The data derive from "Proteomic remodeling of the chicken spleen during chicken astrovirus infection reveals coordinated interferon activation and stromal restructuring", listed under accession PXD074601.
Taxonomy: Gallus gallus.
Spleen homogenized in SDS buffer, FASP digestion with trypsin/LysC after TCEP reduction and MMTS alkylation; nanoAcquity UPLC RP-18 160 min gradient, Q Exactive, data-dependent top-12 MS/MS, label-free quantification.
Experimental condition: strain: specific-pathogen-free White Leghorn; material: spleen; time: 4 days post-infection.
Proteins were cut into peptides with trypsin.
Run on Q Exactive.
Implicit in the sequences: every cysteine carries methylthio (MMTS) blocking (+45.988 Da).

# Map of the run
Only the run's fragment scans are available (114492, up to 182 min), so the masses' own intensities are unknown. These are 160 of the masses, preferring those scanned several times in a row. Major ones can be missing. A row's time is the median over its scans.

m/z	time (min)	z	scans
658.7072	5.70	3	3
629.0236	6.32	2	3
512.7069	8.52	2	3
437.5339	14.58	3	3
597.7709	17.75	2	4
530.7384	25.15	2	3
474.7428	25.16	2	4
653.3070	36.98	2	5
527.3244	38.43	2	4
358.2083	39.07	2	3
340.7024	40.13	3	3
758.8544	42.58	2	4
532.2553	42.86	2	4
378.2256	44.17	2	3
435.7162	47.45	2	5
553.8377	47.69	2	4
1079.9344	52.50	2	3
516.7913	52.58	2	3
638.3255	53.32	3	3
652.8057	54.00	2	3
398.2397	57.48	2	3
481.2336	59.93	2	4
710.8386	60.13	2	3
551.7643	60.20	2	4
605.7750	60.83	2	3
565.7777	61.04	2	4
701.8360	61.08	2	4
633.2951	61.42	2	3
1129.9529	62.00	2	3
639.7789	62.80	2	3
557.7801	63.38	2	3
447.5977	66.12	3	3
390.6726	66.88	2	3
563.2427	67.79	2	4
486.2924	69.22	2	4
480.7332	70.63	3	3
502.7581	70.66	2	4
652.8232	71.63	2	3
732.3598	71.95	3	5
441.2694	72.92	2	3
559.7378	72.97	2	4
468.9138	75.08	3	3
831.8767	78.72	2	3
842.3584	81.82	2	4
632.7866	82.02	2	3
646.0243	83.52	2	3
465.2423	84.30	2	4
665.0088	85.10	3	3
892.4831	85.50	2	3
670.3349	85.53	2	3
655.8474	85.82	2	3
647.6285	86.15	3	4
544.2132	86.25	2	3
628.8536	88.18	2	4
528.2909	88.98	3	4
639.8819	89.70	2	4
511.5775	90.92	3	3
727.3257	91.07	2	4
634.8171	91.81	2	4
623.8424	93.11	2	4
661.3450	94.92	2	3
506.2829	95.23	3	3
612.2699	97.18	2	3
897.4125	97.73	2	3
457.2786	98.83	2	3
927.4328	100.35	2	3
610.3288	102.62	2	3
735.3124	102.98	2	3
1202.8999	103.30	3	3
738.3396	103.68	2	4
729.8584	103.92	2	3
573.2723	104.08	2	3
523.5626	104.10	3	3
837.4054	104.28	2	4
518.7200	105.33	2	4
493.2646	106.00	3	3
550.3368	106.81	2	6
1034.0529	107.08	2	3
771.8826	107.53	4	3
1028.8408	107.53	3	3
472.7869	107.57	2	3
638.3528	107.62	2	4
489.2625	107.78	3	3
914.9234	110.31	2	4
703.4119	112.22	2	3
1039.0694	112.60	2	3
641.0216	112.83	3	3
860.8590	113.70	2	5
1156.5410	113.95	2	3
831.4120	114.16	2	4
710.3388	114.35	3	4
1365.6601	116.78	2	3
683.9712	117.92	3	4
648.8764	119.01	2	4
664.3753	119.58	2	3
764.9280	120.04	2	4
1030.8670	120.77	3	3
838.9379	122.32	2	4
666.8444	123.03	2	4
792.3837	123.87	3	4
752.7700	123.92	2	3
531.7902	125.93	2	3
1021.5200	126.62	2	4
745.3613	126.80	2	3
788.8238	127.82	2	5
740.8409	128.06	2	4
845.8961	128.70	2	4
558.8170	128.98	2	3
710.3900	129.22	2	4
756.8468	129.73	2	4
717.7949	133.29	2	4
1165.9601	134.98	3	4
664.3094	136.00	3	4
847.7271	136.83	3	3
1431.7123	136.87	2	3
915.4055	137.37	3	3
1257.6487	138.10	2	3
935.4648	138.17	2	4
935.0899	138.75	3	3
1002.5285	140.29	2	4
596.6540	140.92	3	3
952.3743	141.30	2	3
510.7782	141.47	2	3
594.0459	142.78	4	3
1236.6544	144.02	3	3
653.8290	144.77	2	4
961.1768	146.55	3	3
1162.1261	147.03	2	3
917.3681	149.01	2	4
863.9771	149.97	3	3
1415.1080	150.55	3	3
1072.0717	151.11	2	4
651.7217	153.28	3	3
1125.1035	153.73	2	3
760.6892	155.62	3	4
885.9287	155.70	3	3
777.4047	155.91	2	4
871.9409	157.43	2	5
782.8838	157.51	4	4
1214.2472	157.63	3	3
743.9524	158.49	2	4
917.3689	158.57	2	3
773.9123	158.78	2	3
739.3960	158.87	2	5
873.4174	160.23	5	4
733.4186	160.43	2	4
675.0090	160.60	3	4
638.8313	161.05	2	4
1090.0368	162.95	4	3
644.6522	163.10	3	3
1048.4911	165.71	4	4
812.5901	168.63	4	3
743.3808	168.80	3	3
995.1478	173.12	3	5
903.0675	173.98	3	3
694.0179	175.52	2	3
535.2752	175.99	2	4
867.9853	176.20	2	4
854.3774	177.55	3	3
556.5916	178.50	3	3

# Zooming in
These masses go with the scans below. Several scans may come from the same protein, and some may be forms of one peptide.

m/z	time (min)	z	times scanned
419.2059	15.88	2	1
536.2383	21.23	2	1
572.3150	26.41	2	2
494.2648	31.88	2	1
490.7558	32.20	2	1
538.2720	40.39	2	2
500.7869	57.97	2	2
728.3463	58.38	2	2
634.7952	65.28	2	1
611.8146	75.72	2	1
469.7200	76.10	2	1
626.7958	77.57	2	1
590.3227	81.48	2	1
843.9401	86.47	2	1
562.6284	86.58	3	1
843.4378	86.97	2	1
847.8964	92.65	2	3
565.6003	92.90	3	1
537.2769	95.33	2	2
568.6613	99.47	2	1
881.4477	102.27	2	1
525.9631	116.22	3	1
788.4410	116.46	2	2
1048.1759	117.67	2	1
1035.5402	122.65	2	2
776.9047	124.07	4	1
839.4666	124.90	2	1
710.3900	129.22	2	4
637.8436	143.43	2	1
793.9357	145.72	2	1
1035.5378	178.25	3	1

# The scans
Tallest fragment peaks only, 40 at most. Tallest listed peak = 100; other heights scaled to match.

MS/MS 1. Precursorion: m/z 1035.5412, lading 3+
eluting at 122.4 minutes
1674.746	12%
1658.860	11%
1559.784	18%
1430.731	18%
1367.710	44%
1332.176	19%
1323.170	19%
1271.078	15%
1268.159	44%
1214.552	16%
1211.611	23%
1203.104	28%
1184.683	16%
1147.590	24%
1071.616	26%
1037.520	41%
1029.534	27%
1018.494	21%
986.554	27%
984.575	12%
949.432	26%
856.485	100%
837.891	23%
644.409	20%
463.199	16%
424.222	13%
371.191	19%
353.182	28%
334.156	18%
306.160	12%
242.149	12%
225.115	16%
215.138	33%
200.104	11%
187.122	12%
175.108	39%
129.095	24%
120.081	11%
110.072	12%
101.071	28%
Labelled peaks: [(856.485, "y8"), (1268.159, "y22²⁺"), (1367.710, "y24²⁺"), (215.138, "a2"), (353.182, "b3-H2O"), (1203.104, "y21-NH3²⁺"), (101.071, "Q immonium"), (1029.534, "parent-H2O³⁺"), (1071.616, "y10"), (1147.590, "y20²⁺"), (1211.611, "y21²⁺"), (644.409, "y6"), (371.191, "b3"), (1323.170, "y23-H2O²⁺"), (1332.176, "y23²⁺"), (1559.784, "y14"), (1184.683, "y11"), (424.222, "b4-H2O"), (110.072, "H immonium"), (984.575, "y9"), (242.149, "int. LQ"), (200.104, "int. QA"), (1658.860, "y15")]
ID: ELQAQLQEQHIQVEMDISKPDLTAALR
How sure: highly likely

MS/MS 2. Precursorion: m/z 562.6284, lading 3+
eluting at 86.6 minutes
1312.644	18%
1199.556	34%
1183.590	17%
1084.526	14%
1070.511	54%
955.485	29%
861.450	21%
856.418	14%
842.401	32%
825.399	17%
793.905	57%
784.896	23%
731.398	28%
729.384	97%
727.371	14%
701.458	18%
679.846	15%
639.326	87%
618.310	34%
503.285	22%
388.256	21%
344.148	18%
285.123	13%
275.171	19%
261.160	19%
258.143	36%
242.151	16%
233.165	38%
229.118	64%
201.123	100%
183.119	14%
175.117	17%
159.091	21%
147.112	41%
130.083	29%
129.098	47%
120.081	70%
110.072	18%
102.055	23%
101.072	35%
Labelled peaks: [(201.123, "a2"), (729.384, "y12²⁺"), (229.118, "b2"), (793.905, "y13²⁺"), (147.112, "y1"), (258.143, "y2-NH3"), (101.072, "Q immonium"), (618.310, "y5"), (842.401, "b7"), (955.485, "b8"), (731.398, "y6"), (102.055, "E immonium"), (784.896, "y13-H2O²⁺"), (503.285, "y4"), (388.256, "y3"), (275.171, "y2"), (344.148, "int. LDD"), (1183.590, "b10"), (242.151, "int. LQ"), (679.846, "y11²⁺")]
ID: VEVERDNLLDDLQK
How sure: almost certain

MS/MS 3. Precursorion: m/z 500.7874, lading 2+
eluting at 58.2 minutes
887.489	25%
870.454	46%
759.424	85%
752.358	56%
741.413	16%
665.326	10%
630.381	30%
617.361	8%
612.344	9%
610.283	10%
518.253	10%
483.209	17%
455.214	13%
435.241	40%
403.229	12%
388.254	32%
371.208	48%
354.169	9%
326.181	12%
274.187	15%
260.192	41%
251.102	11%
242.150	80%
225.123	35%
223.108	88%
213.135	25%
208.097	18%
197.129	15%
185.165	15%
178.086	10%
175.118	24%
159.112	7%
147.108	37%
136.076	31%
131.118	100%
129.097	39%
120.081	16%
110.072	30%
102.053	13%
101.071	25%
Labelled peaks: [(759.424, "y6"), (242.150, "b2"), (371.208, "y6-H2O²⁺"), (870.454, "y7-NH3"), (435.241, "y7-H2O²⁺"), (225.123, "b2-NH3"), (388.254, "y3"), (630.381, "y5"), (887.489, "y7"), (101.071, "Q immonium"), (483.209, "b4-NH3"), (741.413, "y6-H2O"), (354.169, "b3-NH3")]
ID: LQEEIQLK
How sure: highly likely
Likely co-fragmented peptide: SYSFDEVR, charge 2, m/z 501.73; its peaks: y1 175.118, b2 251.102, y2 274.187, y3 403.229, y4 518.253, y5 665.326, y6 752.358

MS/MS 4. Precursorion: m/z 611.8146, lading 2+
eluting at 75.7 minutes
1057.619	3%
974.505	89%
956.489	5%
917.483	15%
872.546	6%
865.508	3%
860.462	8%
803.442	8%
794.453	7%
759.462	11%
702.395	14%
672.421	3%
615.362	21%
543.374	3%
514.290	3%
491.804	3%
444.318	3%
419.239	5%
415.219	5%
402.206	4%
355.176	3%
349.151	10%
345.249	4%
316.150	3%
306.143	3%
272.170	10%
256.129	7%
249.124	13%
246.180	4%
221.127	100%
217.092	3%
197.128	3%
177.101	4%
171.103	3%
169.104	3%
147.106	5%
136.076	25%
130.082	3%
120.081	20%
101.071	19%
Labelled peaks: [(221.127, "a2"), (974.505, "y10"), (615.362, "y5"), (120.081, "F immonium"), (917.483, "y9"), (702.395, "y6"), (249.124, "b2"), (272.170, "y2"), (860.462, "y8"), (803.442, "y7"), (419.239, "y3"), (956.489, "y10-H2O"), (197.128, "int. PV"), (306.143, "b3")]
ID: TFGGGTSPVFPR
How sure: almost certain
Likely co-fragmented peptide: YGQISEVVVVK, charge 2, m/z 610.85; its peaks: y2 246.180, y3 345.249, b3 349.151, y4 444.318, y7 759.462, y8 872.546, y10 1057.619

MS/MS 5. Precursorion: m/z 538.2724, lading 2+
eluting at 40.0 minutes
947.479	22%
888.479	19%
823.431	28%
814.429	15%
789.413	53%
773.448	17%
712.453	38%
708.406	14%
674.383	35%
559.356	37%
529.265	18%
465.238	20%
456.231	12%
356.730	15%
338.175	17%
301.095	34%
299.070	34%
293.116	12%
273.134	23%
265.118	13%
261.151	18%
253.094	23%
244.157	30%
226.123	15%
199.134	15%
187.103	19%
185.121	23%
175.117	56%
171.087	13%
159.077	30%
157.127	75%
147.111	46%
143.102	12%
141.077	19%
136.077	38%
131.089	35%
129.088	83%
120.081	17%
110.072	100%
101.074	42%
Labelled peaks: [(175.117, "y1"), (789.413, "y7"), (559.356, "y5"), (674.383, "y6"), (947.479, "y9"), (465.238, "y9-H2O²⁺"), (529.265, "parent-H2O²⁺")]
ID: GAGTDDGTLIR
How sure: almost certain

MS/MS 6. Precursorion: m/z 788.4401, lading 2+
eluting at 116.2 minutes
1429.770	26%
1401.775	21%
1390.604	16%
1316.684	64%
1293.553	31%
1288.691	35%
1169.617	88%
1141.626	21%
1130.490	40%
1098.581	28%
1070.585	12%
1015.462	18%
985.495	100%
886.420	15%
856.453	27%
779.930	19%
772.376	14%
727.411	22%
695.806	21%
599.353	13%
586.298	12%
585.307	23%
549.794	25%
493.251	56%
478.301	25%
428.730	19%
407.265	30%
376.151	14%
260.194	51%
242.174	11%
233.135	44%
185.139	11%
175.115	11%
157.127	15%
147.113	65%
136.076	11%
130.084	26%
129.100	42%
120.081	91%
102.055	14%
Labelled peaks: [(985.495, "b8"), (120.081, "F immonium"), (1169.617, "b10"), (147.113, "y1"), (1316.684, "b11"), (493.251, "b8²⁺"), (260.194, "y2"), (1288.691, "a11"), (407.265, "y3"), (1098.581, "b9"), (856.453, "b7"), (130.084, "y1-NH3"), (1429.770, "b12"), (478.301, "y4"), (549.794, "b9²⁺"), (585.307, "b10²⁺"), (727.411, "b6"), (1141.626, "a10"), (1401.775, "y12-H2O"), (779.930, "parent-NH3²⁺"), (428.730, "b7²⁺"), (102.055, "E immonium"), (599.353, "b5"), (1070.585, "a9")]
ID: RIESLQEEIAFLK
How sure: almost certain

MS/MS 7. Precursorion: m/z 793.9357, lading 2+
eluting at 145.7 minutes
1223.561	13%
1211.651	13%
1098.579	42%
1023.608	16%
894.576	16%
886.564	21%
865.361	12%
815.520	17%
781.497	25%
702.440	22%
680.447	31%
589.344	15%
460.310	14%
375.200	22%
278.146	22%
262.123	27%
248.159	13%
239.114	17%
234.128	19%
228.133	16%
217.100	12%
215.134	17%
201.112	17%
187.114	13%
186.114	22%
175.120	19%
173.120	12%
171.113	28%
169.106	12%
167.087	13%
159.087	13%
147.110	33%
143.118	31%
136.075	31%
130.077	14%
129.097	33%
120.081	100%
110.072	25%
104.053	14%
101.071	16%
Labelled peaks: [(143.118, "a2"), (171.113, "b2"), (702.440, "y6"), (886.564, "y8"), (815.520, "y7"), (101.071, "Q immonium"), (228.133, "b3"), (460.310, "y4"), (248.159, "y2")]
ID: GLGTDEQAIIEVLTK
How sure: almost certain

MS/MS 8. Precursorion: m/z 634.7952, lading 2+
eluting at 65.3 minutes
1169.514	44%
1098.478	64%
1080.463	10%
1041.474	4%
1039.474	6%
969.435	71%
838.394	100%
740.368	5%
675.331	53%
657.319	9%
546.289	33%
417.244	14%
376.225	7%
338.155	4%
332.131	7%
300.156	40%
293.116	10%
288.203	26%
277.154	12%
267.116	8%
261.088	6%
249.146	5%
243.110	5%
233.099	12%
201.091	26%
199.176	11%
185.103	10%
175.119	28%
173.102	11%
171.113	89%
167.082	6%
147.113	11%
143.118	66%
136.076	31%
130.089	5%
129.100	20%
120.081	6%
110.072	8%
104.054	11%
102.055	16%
Labelled peaks: [(838.394, "y6"), (171.113, "b2"), (969.435, "y7"), (143.118, "a2"), (1098.478, "y8"), (675.331, "y5"), (1169.514, "y9"), (300.156, "b3"), (546.289, "y4"), (136.076, "Y immonium"), (175.119, "y1"), (288.203, "y2"), (102.055, "E immonium"), (417.244, "y3"), (104.054, "M immonium"), (1080.463, "y8-H2O"), (293.116, "int. YE"), (657.319, "y5-H2O")]
ID: VAEMYEEELR
How sure: almost certain

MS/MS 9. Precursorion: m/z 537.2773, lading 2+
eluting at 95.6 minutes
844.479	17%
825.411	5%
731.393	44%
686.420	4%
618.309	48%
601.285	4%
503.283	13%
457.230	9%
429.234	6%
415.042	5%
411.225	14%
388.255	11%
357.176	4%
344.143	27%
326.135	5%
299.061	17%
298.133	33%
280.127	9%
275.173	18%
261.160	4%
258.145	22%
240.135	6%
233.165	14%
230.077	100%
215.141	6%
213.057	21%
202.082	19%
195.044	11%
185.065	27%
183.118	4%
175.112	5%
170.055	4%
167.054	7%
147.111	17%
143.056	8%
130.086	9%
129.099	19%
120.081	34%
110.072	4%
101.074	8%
Relative to scan 2, the neutral mass is about 612.32 Da lighter. The peaks in common include scan 2's y1, y2, y3, y4, y5 and y6. Shifted by that mass: scan 2's b7 to 230.077 (b2 here).
Labelled peaks: [(230.077, "b2"), (618.309, "y5"), (731.393, "y6"), (344.143, "int. LDD"), (258.145, "y2-NH3"), (202.082, "a2"), (275.173, "y2"), (147.111, "y1"), (844.479, "y7"), (503.283, "y4"), (388.255, "y3"), (457.230, "int. LLDD"), (130.086, "y1-NH3"), (326.135, "b3-NH3"), (357.176, "int. DLQ"), (601.285, "y5-NH3")]
ID: DNLLDDLQK
How sure: almost certain

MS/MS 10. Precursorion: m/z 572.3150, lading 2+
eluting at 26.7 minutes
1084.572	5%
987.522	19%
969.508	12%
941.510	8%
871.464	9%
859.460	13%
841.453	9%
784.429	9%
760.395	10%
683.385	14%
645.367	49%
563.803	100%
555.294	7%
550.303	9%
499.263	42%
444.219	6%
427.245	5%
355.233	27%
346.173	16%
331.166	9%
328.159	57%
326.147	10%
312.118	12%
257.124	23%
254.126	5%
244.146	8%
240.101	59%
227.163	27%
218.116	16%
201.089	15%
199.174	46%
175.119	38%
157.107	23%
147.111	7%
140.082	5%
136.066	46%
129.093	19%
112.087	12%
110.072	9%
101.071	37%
Labelled peaks: [(563.803, "parent-NH3²⁺"), (645.367, "y6"), (499.263, "b4"), (175.119, "y1"), (101.071, "Q immonium"), (157.107, "y1-H2O"), (987.522, "y9"), (683.385, "b6"), (859.460, "y8"), (969.508, "b9"), (112.087, "R-NH3 immonium"), (760.395, "y7"), (841.453, "b8"), (784.429, "b7"), (444.219, "y4-NH3")]
ID: RQVDALTGQR
How sure: almost certain

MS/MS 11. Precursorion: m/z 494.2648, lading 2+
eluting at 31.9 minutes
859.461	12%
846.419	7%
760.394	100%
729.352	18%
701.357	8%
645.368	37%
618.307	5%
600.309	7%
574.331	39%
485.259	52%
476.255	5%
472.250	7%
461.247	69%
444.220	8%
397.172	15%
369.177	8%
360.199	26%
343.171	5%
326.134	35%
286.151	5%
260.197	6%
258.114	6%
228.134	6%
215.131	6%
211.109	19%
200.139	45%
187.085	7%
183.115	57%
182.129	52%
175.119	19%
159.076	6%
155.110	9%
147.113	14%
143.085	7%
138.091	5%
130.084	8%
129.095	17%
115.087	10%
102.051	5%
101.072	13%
Compared with scan 10, the neutral mass is about 156.10 Da lighter. The peaks in common include scan 10's y1, y6, y7 and y8.
Labelled peaks: [(760.394, "y7"), (461.247, "y4"), (485.259, "parent-H2O²⁺"), (200.139, "a2"), (574.331, "y5"), (645.368, "y6"), (326.134, "b3-NH3"), (360.199, "y3"), (175.119, "y1"), (211.109, "b2-NH3"), (397.172, "b4-NH3"), (101.072, "a1"), (859.461, "y8"), (444.220, "y4-NH3"), (228.134, "b2"), (159.076, "int. TG"), (286.151, "y2-NH3"), (343.171, "y3-NH3")]
ID: QVDALTGQR
How sure: almost certain

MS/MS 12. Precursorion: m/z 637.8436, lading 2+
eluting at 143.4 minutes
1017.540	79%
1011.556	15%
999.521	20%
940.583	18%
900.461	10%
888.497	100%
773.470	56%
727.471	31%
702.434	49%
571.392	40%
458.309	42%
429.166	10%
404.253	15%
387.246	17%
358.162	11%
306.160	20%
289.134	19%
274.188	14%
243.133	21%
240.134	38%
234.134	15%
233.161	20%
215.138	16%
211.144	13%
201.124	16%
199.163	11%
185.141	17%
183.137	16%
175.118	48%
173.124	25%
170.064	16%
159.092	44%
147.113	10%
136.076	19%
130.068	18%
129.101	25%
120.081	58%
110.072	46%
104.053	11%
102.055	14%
Labelled peaks: [(888.497, "y8"), (1017.540, "y9"), (773.470, "y7"), (702.434, "y6"), (175.118, "y1"), (458.309, "y4"), (571.392, "y5"), (240.134, "b3-H2O"), (243.133, "int. LE"), (999.521, "y9-H2O"), (201.124, "int. SL"), (215.138, "int. LE-CO"), (274.188, "y2"), (102.055, "E immonium"), (358.162, "int. LED"), (104.053, "M immonium")]
ID: GSLEDAMLAIVR
How sure: almost certain

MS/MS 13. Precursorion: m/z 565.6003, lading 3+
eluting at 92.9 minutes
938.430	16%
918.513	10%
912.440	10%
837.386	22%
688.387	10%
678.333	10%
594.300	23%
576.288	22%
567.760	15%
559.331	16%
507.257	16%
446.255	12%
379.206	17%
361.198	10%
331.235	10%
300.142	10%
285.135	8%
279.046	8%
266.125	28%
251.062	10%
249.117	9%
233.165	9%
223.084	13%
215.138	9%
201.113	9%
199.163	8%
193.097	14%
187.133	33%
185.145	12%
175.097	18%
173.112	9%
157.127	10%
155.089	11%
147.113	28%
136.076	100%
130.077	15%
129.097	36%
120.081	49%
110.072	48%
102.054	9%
Labelled peaks: [(136.076, "Y immonium"), (110.072, "H immonium"), (147.113, "y1"), (266.125, "b2"), (594.300, "b5"), (837.386, "y7"), (576.288, "b5-H2O"), (379.206, "b3"), (938.430, "y8"), (446.255, "y4"), (688.387, "y6"), (361.198, "b3-H2O"), (331.235, "y3"), (102.054, "E immonium"), (279.046, "int. CE")]
ID: HQIQSYTCEIDALK
How sure: almost certain

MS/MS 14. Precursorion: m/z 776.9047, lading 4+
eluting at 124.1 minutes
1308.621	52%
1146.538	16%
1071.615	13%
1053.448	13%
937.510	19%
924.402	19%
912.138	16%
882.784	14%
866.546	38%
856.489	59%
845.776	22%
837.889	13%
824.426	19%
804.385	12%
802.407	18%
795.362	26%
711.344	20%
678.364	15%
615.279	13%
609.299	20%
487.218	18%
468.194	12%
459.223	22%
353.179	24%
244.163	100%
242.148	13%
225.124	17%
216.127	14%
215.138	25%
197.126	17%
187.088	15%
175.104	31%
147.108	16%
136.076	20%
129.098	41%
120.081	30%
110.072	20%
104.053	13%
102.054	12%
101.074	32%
Labelled peaks: [(856.489, "y8"), (215.138, "a2"), (353.179, "b3-H2O"), (845.776, "y22³⁺"), (110.072, "H immonium"), (225.124, "b2-H2O"), (912.138, "y24³⁺"), (104.053, "M immonium"), (1071.615, "y10"), (102.054, "a1")]
ID: ELQAQLQEQHIQVEMDISKPDLTAALR
How sure: about even

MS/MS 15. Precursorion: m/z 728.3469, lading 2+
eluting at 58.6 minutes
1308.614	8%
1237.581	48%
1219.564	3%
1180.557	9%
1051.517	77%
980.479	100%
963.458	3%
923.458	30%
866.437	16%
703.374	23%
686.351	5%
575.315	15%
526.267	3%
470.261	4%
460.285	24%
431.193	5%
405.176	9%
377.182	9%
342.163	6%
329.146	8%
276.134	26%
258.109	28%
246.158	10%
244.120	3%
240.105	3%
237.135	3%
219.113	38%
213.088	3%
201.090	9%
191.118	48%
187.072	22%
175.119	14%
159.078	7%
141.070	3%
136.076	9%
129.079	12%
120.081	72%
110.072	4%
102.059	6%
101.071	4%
Labelled peaks: [(980.479, "y9"), (1051.517, "y10"), (120.081, "F immonium"), (1237.581, "y12"), (191.118, "a2"), (219.113, "b2"), (923.458, "y8"), (258.109, "int. AGE"), (276.134, "b3"), (460.285, "y4"), (703.374, "y6"), (187.072, "int. GE"), (866.437, "y7"), (575.315, "y5"), (175.119, "y1"), (246.158, "y2"), (136.076, "Y immonium"), (377.182, "a4"), (1180.557, "y11"), (405.176, "b4"), (329.146, "int. AGEA"), (1308.614, "y13"), (159.078, "int. GE-CO"), (686.351, "y6-NH3"), (101.071, "Q immonium"), (526.267, "y10²⁺"), (963.458, "y9-NH3"), (1219.564, "y12-H2O")]
ID: FAGEAGGYQDTIAR
How sure: almost certain

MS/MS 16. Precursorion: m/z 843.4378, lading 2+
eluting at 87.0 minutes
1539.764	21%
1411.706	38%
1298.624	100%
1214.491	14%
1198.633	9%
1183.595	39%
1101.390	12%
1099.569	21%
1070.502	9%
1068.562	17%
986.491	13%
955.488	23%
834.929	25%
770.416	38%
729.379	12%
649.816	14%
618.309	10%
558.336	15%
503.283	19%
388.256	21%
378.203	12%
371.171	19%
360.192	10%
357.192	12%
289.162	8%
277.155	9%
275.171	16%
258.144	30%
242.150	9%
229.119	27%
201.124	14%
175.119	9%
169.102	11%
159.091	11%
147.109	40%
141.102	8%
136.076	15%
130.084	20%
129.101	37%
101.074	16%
Same neutral mass as scan 2, at another charge and at about the same time. Shared peaks include scan 2's b2, b8, b10, y2, y3, y4, y5 and y12²⁺.
Labelled peaks: [(1298.624, "b11"), (1183.595, "b10"), (1411.706, "b12"), (129.101, "y1-H2O"), (258.144, "y2-NH3"), (229.119, "b2"), (834.929, "parent-NH3²⁺"), (955.488, "b8"), (1539.764, "b13"), (388.256, "y3"), (130.084, "y1-NH3"), (503.283, "y4"), (1068.562, "b9"), (275.171, "y2"), (649.816, "b11²⁺"), (201.124, "a2"), (729.379, "y12²⁺"), (618.309, "y5"), (242.150, "int. LQ")]
ID: VEVERDNLLDDLQK
How sure: almost certain

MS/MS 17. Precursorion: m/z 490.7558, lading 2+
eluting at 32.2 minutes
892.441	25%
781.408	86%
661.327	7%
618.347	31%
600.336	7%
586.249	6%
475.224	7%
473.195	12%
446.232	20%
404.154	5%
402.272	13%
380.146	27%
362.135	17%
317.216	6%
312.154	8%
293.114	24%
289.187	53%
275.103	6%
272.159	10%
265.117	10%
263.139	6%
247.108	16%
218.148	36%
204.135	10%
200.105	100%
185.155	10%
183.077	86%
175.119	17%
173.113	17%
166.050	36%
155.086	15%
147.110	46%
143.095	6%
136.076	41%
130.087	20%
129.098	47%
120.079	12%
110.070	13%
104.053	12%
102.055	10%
Labelled peaks: [(200.105, "b2"), (781.408, "y7"), (183.077, "b2-NH3"), (289.187, "y3"), (147.110, "y1"), (136.076, "Y immonium"), (218.148, "y2"), (618.347, "y6"), (380.146, "int. YES"), (892.441, "y8-NH3"), (293.114, "int. YE"), (130.087, "y1-NH3"), (446.232, "y8-H2O²⁺"), (362.135, "int. YES-H2O"), (402.272, "y4"), (272.159, "y3-NH3"), (265.117, "int. YE-CO"), (102.055, "E immonium"), (600.336, "y6-H2O"), (275.103, "int. YE-H2O")]
ID: AQYESIAAK
How sure: almost certain

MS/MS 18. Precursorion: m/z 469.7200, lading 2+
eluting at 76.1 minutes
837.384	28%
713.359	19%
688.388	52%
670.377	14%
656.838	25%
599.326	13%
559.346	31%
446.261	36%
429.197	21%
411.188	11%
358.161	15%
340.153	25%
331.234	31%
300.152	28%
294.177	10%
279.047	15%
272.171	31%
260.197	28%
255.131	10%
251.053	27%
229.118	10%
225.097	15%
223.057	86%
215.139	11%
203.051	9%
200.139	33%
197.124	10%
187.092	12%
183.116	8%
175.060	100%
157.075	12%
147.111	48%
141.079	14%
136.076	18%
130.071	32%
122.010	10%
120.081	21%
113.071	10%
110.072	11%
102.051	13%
Against scan 13, this peptide measures about 756.35 Da lighter. The peaks in common include scan 13's y1, y3, y4, y6 and y7.
Labelled peaks: [(223.057, "a2"), (688.388, "y6"), (147.111, "y1"), (446.261, "y4"), (559.346, "y5"), (331.234, "y3"), (837.384, "y7"), (260.197, "y2"), (251.053, "b2"), (340.153, "int. EID-H2O"), (429.197, "int. EIDA"), (358.161, "int. EID"), (670.377, "y6-H2O")]
ID: TCEIDALK
How sure: almost certain

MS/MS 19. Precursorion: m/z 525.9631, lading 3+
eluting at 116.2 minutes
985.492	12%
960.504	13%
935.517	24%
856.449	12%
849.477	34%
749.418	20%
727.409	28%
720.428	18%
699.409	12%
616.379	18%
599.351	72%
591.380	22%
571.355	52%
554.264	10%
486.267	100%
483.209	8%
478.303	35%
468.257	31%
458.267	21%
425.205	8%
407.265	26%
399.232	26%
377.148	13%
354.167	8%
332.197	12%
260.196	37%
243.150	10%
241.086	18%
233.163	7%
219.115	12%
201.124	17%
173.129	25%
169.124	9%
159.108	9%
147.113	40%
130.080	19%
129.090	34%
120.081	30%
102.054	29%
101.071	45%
The same neutral mass as scan 6, in a different charge state and at about the same time. Recurring here: that scan's b5, b6, b7, b8, y1, y2, y3 and y4.
Labelled peaks: [(486.267, "b4"), (599.351, "b5"), (571.355, "a5"), (101.071, "Q immonium"), (147.113, "y1"), (260.196, "y2"), (478.303, "y4"), (849.477, "y7"), (468.257, "b4-H2O"), (120.081, "F immonium"), (102.054, "E immonium"), (727.409, "b6"), (399.232, "b3"), (407.265, "y3"), (173.129, "int. SL-CO"), (591.380, "y5"), (720.428, "y6"), (201.124, "int. SL"), (960.504, "y8-NH3"), (856.449, "b7"), (699.409, "a6"), (332.197, "int. IAF"), (985.492, "b8")]
ID: RIESLQEEIAFLK
How sure: almost certain

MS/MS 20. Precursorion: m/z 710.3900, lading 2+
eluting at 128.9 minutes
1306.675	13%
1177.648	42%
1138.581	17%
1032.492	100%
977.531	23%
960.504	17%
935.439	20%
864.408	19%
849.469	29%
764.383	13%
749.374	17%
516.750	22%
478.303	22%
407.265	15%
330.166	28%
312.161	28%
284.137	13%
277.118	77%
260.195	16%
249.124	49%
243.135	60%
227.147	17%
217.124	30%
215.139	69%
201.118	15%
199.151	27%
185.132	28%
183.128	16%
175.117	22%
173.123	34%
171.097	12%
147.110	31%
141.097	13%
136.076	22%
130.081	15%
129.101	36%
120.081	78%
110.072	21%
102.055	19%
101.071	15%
Compared with scan 6, this peptide measures about 156.10 Da lighter. Recurring here: that scan's y1, y2, y3 and y4.
Labelled peaks: [(120.081, "F immonium"), (215.139, "a2"), (243.135, "b2"), (1177.648, "y10"), (129.101, "y1-H2O"), (147.110, "y1"), (849.469, "y7"), (330.166, "b3"), (312.161, "b3-H2O"), (977.531, "y8"), (478.303, "y4"), (102.055, "E immonium"), (960.504, "y8-NH3"), (260.195, "y2"), (407.265, "y3"), (101.071, "Q immonium"), (1306.675, "y11")]
ID: IESLQEEIAFLK
How sure: almost certain

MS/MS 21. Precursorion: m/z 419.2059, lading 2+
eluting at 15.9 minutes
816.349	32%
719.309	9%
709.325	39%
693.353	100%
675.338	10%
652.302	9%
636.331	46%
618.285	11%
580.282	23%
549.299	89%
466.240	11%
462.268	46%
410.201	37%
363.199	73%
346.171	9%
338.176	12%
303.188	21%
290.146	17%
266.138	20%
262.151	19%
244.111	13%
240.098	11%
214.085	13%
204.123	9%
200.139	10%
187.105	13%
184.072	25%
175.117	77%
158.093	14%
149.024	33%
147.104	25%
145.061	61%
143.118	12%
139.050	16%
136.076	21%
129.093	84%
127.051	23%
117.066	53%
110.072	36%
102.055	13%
Labelled peaks: [(693.353, "y7"), (549.299, "y5"), (175.117, "y1"), (363.199, "y3"), (145.061, "b2"), (117.066, "a2"), (636.331, "y6"), (462.268, "y4"), (410.201, "parent-H2O²⁺"), (184.072, "b3-H2O"), (127.051, "b2-H2O"), (262.151, "y2"), (158.093, "y1-NH3"), (338.176, "y7-H2O²⁺"), (675.338, "y7-H2O"), (346.171, "y3-NH3")]
ID: GSGSSVTSR
How sure: almost certain

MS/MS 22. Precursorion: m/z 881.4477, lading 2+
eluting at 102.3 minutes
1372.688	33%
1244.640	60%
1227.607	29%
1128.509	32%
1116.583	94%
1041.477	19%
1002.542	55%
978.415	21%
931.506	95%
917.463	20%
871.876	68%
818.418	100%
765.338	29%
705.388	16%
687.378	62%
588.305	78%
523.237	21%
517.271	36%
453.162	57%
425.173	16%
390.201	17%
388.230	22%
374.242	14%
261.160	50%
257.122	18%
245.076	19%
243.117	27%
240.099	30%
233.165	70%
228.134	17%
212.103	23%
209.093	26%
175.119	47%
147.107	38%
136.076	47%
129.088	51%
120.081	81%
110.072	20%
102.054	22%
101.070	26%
Labelled peaks: [(818.418, "y7"), (931.506, "y8"), (1116.583, "y10"), (120.081, "F immonium"), (588.305, "y5"), (233.165, "a2"), (687.378, "y6"), (1244.640, "y11"), (1002.542, "y9"), (261.160, "b2"), (175.119, "y1"), (517.271, "y4"), (1372.688, "y12"), (1227.607, "b11-H2O"), (101.070, "Q immonium"), (388.230, "y3"), (102.054, "E immonium"), (257.122, "int. QQ"), (390.201, "b3")]
ID: FLEQQNALMVAEVNR
How sure: almost certain

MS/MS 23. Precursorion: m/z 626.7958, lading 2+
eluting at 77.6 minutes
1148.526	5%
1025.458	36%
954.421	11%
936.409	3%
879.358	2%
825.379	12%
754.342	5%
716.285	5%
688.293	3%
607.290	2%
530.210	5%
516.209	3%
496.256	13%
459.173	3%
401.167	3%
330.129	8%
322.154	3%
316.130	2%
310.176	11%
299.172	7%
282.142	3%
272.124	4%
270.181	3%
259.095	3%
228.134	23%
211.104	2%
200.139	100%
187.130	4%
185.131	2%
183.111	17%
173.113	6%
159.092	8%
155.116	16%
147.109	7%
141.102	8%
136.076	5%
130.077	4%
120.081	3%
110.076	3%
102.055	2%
Labelled peaks: [(200.139, "a2"), (1025.458, "y8"), (228.134, "b2"), (496.256, "y3"), (825.379, "y6"), (310.176, "y2"), (954.421, "y7"), (159.092, "W immonium"), (330.129, "int. EAE"), (299.172, "b3"), (136.076, "Y immonium"), (754.342, "y5"), (272.124, "int. AEA"), (401.167, "int. AEAE"), (259.095, "int. EE"), (282.142, "b3-NH3"), (936.409, "y7-H2O"), (459.173, "int. EAEE"), (516.209, "int. AEEW"), (316.130, "int. EW"), (102.055, "E immonium"), (607.290, "y4-H2O")]
ID: NIAEAEEWYK
How sure: almost certain

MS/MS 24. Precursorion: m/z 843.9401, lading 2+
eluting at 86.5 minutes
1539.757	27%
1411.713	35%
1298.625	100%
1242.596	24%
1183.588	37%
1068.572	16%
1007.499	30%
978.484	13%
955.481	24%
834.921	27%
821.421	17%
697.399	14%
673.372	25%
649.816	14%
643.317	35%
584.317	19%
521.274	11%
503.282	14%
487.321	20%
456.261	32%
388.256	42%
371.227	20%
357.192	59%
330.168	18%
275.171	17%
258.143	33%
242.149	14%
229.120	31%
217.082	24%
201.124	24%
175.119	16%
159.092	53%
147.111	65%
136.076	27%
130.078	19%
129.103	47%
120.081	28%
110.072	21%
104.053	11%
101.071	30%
Labelled peaks: [(1298.625, "b11"), (147.111, "y1"), (129.103, "y1-H2O"), (388.256, "y3"), (1183.588, "b10"), (1411.713, "b12"), (258.143, "y2-NH3"), (229.120, "b2"), (101.071, "Q immonium"), (1539.757, "b13"), (834.921, "parent-NH3²⁺"), (955.481, "b8"), (201.124, "a2"), (371.227, "y3-NH3"), (275.171, "y2"), (1068.572, "b9"), (503.282, "y4"), (242.149, "int. LQ"), (649.816, "b11²⁺")]
ID: VEVERDNLLDDLQK isolated at M+1
How sure: almost certain

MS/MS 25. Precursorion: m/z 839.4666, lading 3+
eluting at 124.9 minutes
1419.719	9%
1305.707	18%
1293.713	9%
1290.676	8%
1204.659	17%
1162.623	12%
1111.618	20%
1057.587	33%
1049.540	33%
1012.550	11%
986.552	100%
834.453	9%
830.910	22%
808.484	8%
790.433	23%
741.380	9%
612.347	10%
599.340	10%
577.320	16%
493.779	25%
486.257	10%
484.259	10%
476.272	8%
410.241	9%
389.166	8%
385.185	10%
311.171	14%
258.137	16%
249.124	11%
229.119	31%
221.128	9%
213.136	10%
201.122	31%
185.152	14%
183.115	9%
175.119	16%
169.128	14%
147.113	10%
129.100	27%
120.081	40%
Labelled peaks: -
ID: no confident match
Part of the spectrum fits: VETGVLKPGMVVTFAPVNVTTEVK, charge 3, m/z 839.13; its peaks: y1 147.113, b2 229.119, y4 476.272, b5 486.257, y5 577.320, b6 599.340, y7 790.433, y9 986.552, b10 1012.550, y10 1057.587, b11 1111.618, y11 1204.659, y12 1305.707

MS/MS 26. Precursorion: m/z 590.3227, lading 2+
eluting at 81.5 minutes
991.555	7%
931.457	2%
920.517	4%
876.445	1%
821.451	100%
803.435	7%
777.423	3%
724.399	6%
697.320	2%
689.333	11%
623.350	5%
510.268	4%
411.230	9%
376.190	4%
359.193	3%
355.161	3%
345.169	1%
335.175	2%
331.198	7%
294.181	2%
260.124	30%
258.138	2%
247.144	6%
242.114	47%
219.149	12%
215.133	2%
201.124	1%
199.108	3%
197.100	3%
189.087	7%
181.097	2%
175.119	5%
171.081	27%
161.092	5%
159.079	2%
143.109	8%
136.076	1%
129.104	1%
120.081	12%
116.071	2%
Labelled peaks: [(821.451, "y7"), (242.114, "b3-H2O"), (260.124, "b3"), (120.081, "F immonium"), (411.230, "y7²⁺"), (331.198, "a4"), (189.087, "b2"), (991.555, "y9"), (803.435, "y7-H2O"), (724.399, "y6"), (623.350, "y5"), (161.092, "a2"), (175.119, "y1"), (920.517, "y8"), (510.268, "y4"), (359.193, "b4"), (199.108, "int. PT"), (181.097, "int. PT-H2O"), (201.124, "int. LS")]
ID: TSAVPTLSTFR
How sure: almost certain

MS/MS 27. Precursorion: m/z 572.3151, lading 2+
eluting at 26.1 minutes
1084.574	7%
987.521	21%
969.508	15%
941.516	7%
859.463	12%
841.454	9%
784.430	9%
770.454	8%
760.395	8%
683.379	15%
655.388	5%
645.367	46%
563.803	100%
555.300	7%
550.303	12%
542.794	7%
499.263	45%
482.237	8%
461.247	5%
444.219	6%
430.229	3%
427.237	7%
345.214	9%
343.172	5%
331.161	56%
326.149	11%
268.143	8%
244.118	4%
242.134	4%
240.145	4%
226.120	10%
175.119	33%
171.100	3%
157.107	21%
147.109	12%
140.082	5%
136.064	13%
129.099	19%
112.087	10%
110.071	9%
The same precursor as scan 10. The peaks in common include scan 10's b7, b8, b9, y1, y6, y7, y8 and y9.
Labelled peaks: [(563.803, "parent-NH3²⁺"), (645.367, "y6"), (499.263, "b4"), (175.119, "y1"), (987.521, "y9"), (157.107, "y1-H2O"), (969.508, "b9"), (683.379, "b6"), (859.463, "y8"), (112.087, "R-NH3 immonium"), (784.430, "b7"), (841.454, "b8"), (482.237, "b4-NH3"), (268.143, "b2-NH3"), (760.395, "y7"), (941.516, "a9"), (444.219, "y4-NH3"), (655.388, "a6"), (343.172, "y3-NH3"), (461.247, "y4")]
ID: RQVDALTGQR
How sure: almost certain

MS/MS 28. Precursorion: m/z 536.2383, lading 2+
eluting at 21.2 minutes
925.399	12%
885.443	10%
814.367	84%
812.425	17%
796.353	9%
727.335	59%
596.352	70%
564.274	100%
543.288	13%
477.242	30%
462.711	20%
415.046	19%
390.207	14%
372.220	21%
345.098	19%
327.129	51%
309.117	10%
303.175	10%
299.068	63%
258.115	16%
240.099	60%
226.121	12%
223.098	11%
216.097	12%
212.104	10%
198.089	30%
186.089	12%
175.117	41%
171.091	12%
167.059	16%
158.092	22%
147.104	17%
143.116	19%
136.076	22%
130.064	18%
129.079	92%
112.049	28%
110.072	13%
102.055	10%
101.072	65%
Labelled peaks: [(564.274, "y5"), (814.367, "y7"), (101.072, "Q immonium"), (240.099, "b2-H2O"), (727.335, "y6"), (327.129, "b3-H2O"), (175.117, "y1"), (477.242, "y4"), (198.089, "int. QS-H2O"), (158.092, "y1-NH3"), (136.076, "Y immonium"), (462.711, "y8-H2O²⁺"), (390.207, "y3"), (925.399, "y8-NH3"), (216.097, "int. QS"), (102.055, "a1"), (303.175, "y2"), (796.353, "y7-H2O")]
ID: [Acetyl]-SQSYSSSQR
How sure: almost certain

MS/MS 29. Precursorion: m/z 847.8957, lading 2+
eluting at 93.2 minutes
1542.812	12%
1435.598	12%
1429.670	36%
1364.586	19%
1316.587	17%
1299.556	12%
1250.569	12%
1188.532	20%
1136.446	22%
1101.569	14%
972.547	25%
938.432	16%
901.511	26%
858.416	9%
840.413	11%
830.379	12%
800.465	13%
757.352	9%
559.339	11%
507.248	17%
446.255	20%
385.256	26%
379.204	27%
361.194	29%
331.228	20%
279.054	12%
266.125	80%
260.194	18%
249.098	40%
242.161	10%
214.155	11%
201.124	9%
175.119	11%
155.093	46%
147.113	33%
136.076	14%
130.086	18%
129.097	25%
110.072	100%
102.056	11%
The same neutral mass as scan 13, in a different charge state and at about the same time. The peaks in common include that scan's b2, b3, y1, y3, y4 and y8.
Labelled peaks: [(110.072, "H immonium"), (266.125, "b2"), (249.098, "b2-NH3"), (1429.670, "y12"), (147.113, "y1"), (361.194, "b3-H2O"), (379.204, "b3"), (1136.446, "b9"), (1188.532, "y10"), (331.228, "y3"), (446.255, "y4"), (1364.586, "b11"), (260.194, "y2"), (130.086, "y1-NH3"), (1316.587, "y11"), (938.432, "y8"), (136.076, "Y immonium"), (1299.556, "y11-NH3"), (1435.598, "b12"), (840.413, "b7-H2O"), (559.339, "y5"), (102.056, "E immonium"), (757.352, "b6"), (858.416, "b7")]
ID: HQIQSYTCEIDALK
How sure: almost certain

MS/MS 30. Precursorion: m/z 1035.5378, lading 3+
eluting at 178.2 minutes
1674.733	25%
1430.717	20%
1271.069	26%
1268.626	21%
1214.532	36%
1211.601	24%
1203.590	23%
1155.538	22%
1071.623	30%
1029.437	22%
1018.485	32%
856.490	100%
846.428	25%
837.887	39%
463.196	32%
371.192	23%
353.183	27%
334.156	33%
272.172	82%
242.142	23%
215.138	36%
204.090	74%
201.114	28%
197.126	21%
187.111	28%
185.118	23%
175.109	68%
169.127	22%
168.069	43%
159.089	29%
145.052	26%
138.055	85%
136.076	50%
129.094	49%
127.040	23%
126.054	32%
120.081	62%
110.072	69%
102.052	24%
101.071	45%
Same precursor as scan 1, but 56 min later. Shared peaks include scan 1's b3, y8, y10 and y21²⁺.
Labelled peaks: [(856.490, "y8"), (110.072, "H immonium"), (101.071, "Q immonium"), (215.138, "a2"), (1071.623, "y10"), (353.183, "b3-H2O"), (1211.601, "y21²⁺"), (371.192, "b3")]
ID: ELQAQLQEQHIQVEMDISKPDLTAALR
How sure: about even
Likely co-fragmented peptide: FWEVISDEHGIDPTGTYHGDSDLQLDR, charge 3, m/z 1034.81; its peaks: b2 334.156, b3 463.196, y7 846.428, y9 1018.485, y10 1155.538

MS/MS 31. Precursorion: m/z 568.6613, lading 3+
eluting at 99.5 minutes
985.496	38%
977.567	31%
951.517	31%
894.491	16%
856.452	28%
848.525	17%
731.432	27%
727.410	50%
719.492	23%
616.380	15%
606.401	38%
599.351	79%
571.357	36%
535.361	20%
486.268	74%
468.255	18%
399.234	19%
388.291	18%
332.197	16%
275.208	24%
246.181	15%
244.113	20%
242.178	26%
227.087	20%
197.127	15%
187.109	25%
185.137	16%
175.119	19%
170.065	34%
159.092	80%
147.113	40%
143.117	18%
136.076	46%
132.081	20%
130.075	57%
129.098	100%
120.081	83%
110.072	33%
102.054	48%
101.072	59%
Compared with scan 19, this peptide measures about 128.09 Da heavier. Shared peaks include that scan's b3, b4, b5, b6, b7, b8 and y1. Moved by the same mass: that scan's y2 to 388.291 (y3 here), y3 to 535.361 (y4 here), y4 to 606.401 (y5 here), y6 to 848.525 (y7 here), y7 to 977.567 (y8 here).
Labelled peaks: [(120.081, "F immonium"), (599.351, "b5"), (486.268, "b4"), (101.072, "Q immonium"), (727.410, "b6"), (102.054, "E immonium"), (147.113, "y1"), (985.496, "b8"), (606.401, "y5"), (571.357, "a5"), (977.567, "y8"), (856.452, "b7"), (275.208, "y2"), (535.361, "y4"), (399.234, "b3"), (468.255, "b4-H2O"), (388.291, "y3"), (848.525, "y7"), (332.197, "int. IAF")]
ID: RIESLQEEIAFLKK
How sure: almost certain

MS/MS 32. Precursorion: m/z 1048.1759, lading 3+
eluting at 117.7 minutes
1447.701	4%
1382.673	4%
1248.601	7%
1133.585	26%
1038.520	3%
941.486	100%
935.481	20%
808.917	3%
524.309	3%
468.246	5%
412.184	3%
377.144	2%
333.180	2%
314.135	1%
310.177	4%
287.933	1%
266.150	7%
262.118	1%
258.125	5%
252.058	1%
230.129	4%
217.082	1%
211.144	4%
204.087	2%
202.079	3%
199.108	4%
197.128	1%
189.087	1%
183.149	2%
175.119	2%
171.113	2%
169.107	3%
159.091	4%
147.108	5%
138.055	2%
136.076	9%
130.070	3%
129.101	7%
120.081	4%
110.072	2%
Labelled peaks: [(1133.585, "y10"), (935.481, "y8"), (136.076, "Y immonium"), (1248.601, "y11"), (129.101, "y1-H2O"), (468.246, "y8²⁺"), (258.125, "b2"), (120.081, "F immonium"), (230.129, "a2"), (310.177, "y2"), (159.091, "W immonium"), (524.309, "y4"), (412.184, "int. PDAQ"), (377.144, "int. NFD"), (314.135, "int. DPT")]
ID: AWSEEEGKPVIGVYSNFDPTPDAQTLYK isolated at M+1
How sure: highly likely

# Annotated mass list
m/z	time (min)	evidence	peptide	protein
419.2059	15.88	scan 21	GSGSSVTSR	DES
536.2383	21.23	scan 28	[Acetyl]-SQSYSSSQR	DES
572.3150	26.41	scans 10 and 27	RQVDALTGQR	DES
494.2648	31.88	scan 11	QVDALTGQR	DES
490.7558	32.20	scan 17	AQYESIAAK	DES
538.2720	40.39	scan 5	GAGTDDGTLIR	ANXA8L1
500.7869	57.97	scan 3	LQEEIQLK	DES
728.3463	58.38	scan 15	FAGEAGGYQDTIAR	DES
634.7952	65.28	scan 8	VAEMYEEELR	DES
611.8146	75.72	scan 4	TFGGGTSPVFPR	DES
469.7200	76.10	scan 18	TCEIDALK	DES
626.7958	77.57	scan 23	NIAEAEEWYK	DES
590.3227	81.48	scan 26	TSAVPTLSTFR	DES
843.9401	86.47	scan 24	VEVERDNLLDDLQK isolated at M+1	DES
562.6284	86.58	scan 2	VEVERDNLLDDLQK	DES
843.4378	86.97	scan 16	VEVERDNLLDDLQK	DES
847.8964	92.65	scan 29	HQIQSYTCEIDALK	DES
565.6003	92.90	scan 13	HQIQSYTCEIDALK	DES
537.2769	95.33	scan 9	DNLLDDLQK	DES
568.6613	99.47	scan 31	RIESLQEEIAFLKK	DES
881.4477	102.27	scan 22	FLEQQNALMVAEVNR	DES
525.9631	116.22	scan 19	RIESLQEEIAFLK	DES
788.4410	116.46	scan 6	RIESLQEEIAFLK	DES
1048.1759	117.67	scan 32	AWSEEEGKPVIGVYSNFDPTPDAQTLYK isolated at M+1	ANXA8L1
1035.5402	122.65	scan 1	ELQAQLQEQHIQVEMDISKPDLTAALR	DES
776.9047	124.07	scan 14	ELQAQLQEQHIQVEMDISKPDLTAALR (uncertain)	DES, if the peptide is right
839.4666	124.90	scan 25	unknown	-
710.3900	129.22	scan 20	IESLQEEIAFLK	DES
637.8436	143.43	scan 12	GSLEDAMLAIVR	ANXA8L1
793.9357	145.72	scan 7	GLGTDEQAIIEVLTK	ANXA8L1
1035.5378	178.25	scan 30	ELQAQLQEQHIQVEMDISKPDLTAALR (uncertain)	DES, if the peptide is right

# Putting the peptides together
- Scans 1, 2, 3, 4, 6, 8, 9, 10, 11, 13, 15, 16, 17, 18, 19, 20, 21, 22, 23, 24, 26, 27, 28, 29 and 31: 20 peptides of Desmin (DES, P02542). These scans cover residues 2-10, 17-28, 35-43, 50-60, 120-134, 143-152, 156-165, 168-181, 186-193, 220-233, 241-267, 271-289, 318-331 and 348-361 of its 464 residues. Scans 14 and 30 may belong here too.
- Scans 5, 7, 12 and 32: 4 peptides of Annexin (ANXA8L1, A0A8V0Z991). These scans cover residues 20-47, 51-65, 253-264 and 283-293 of its 341 residues.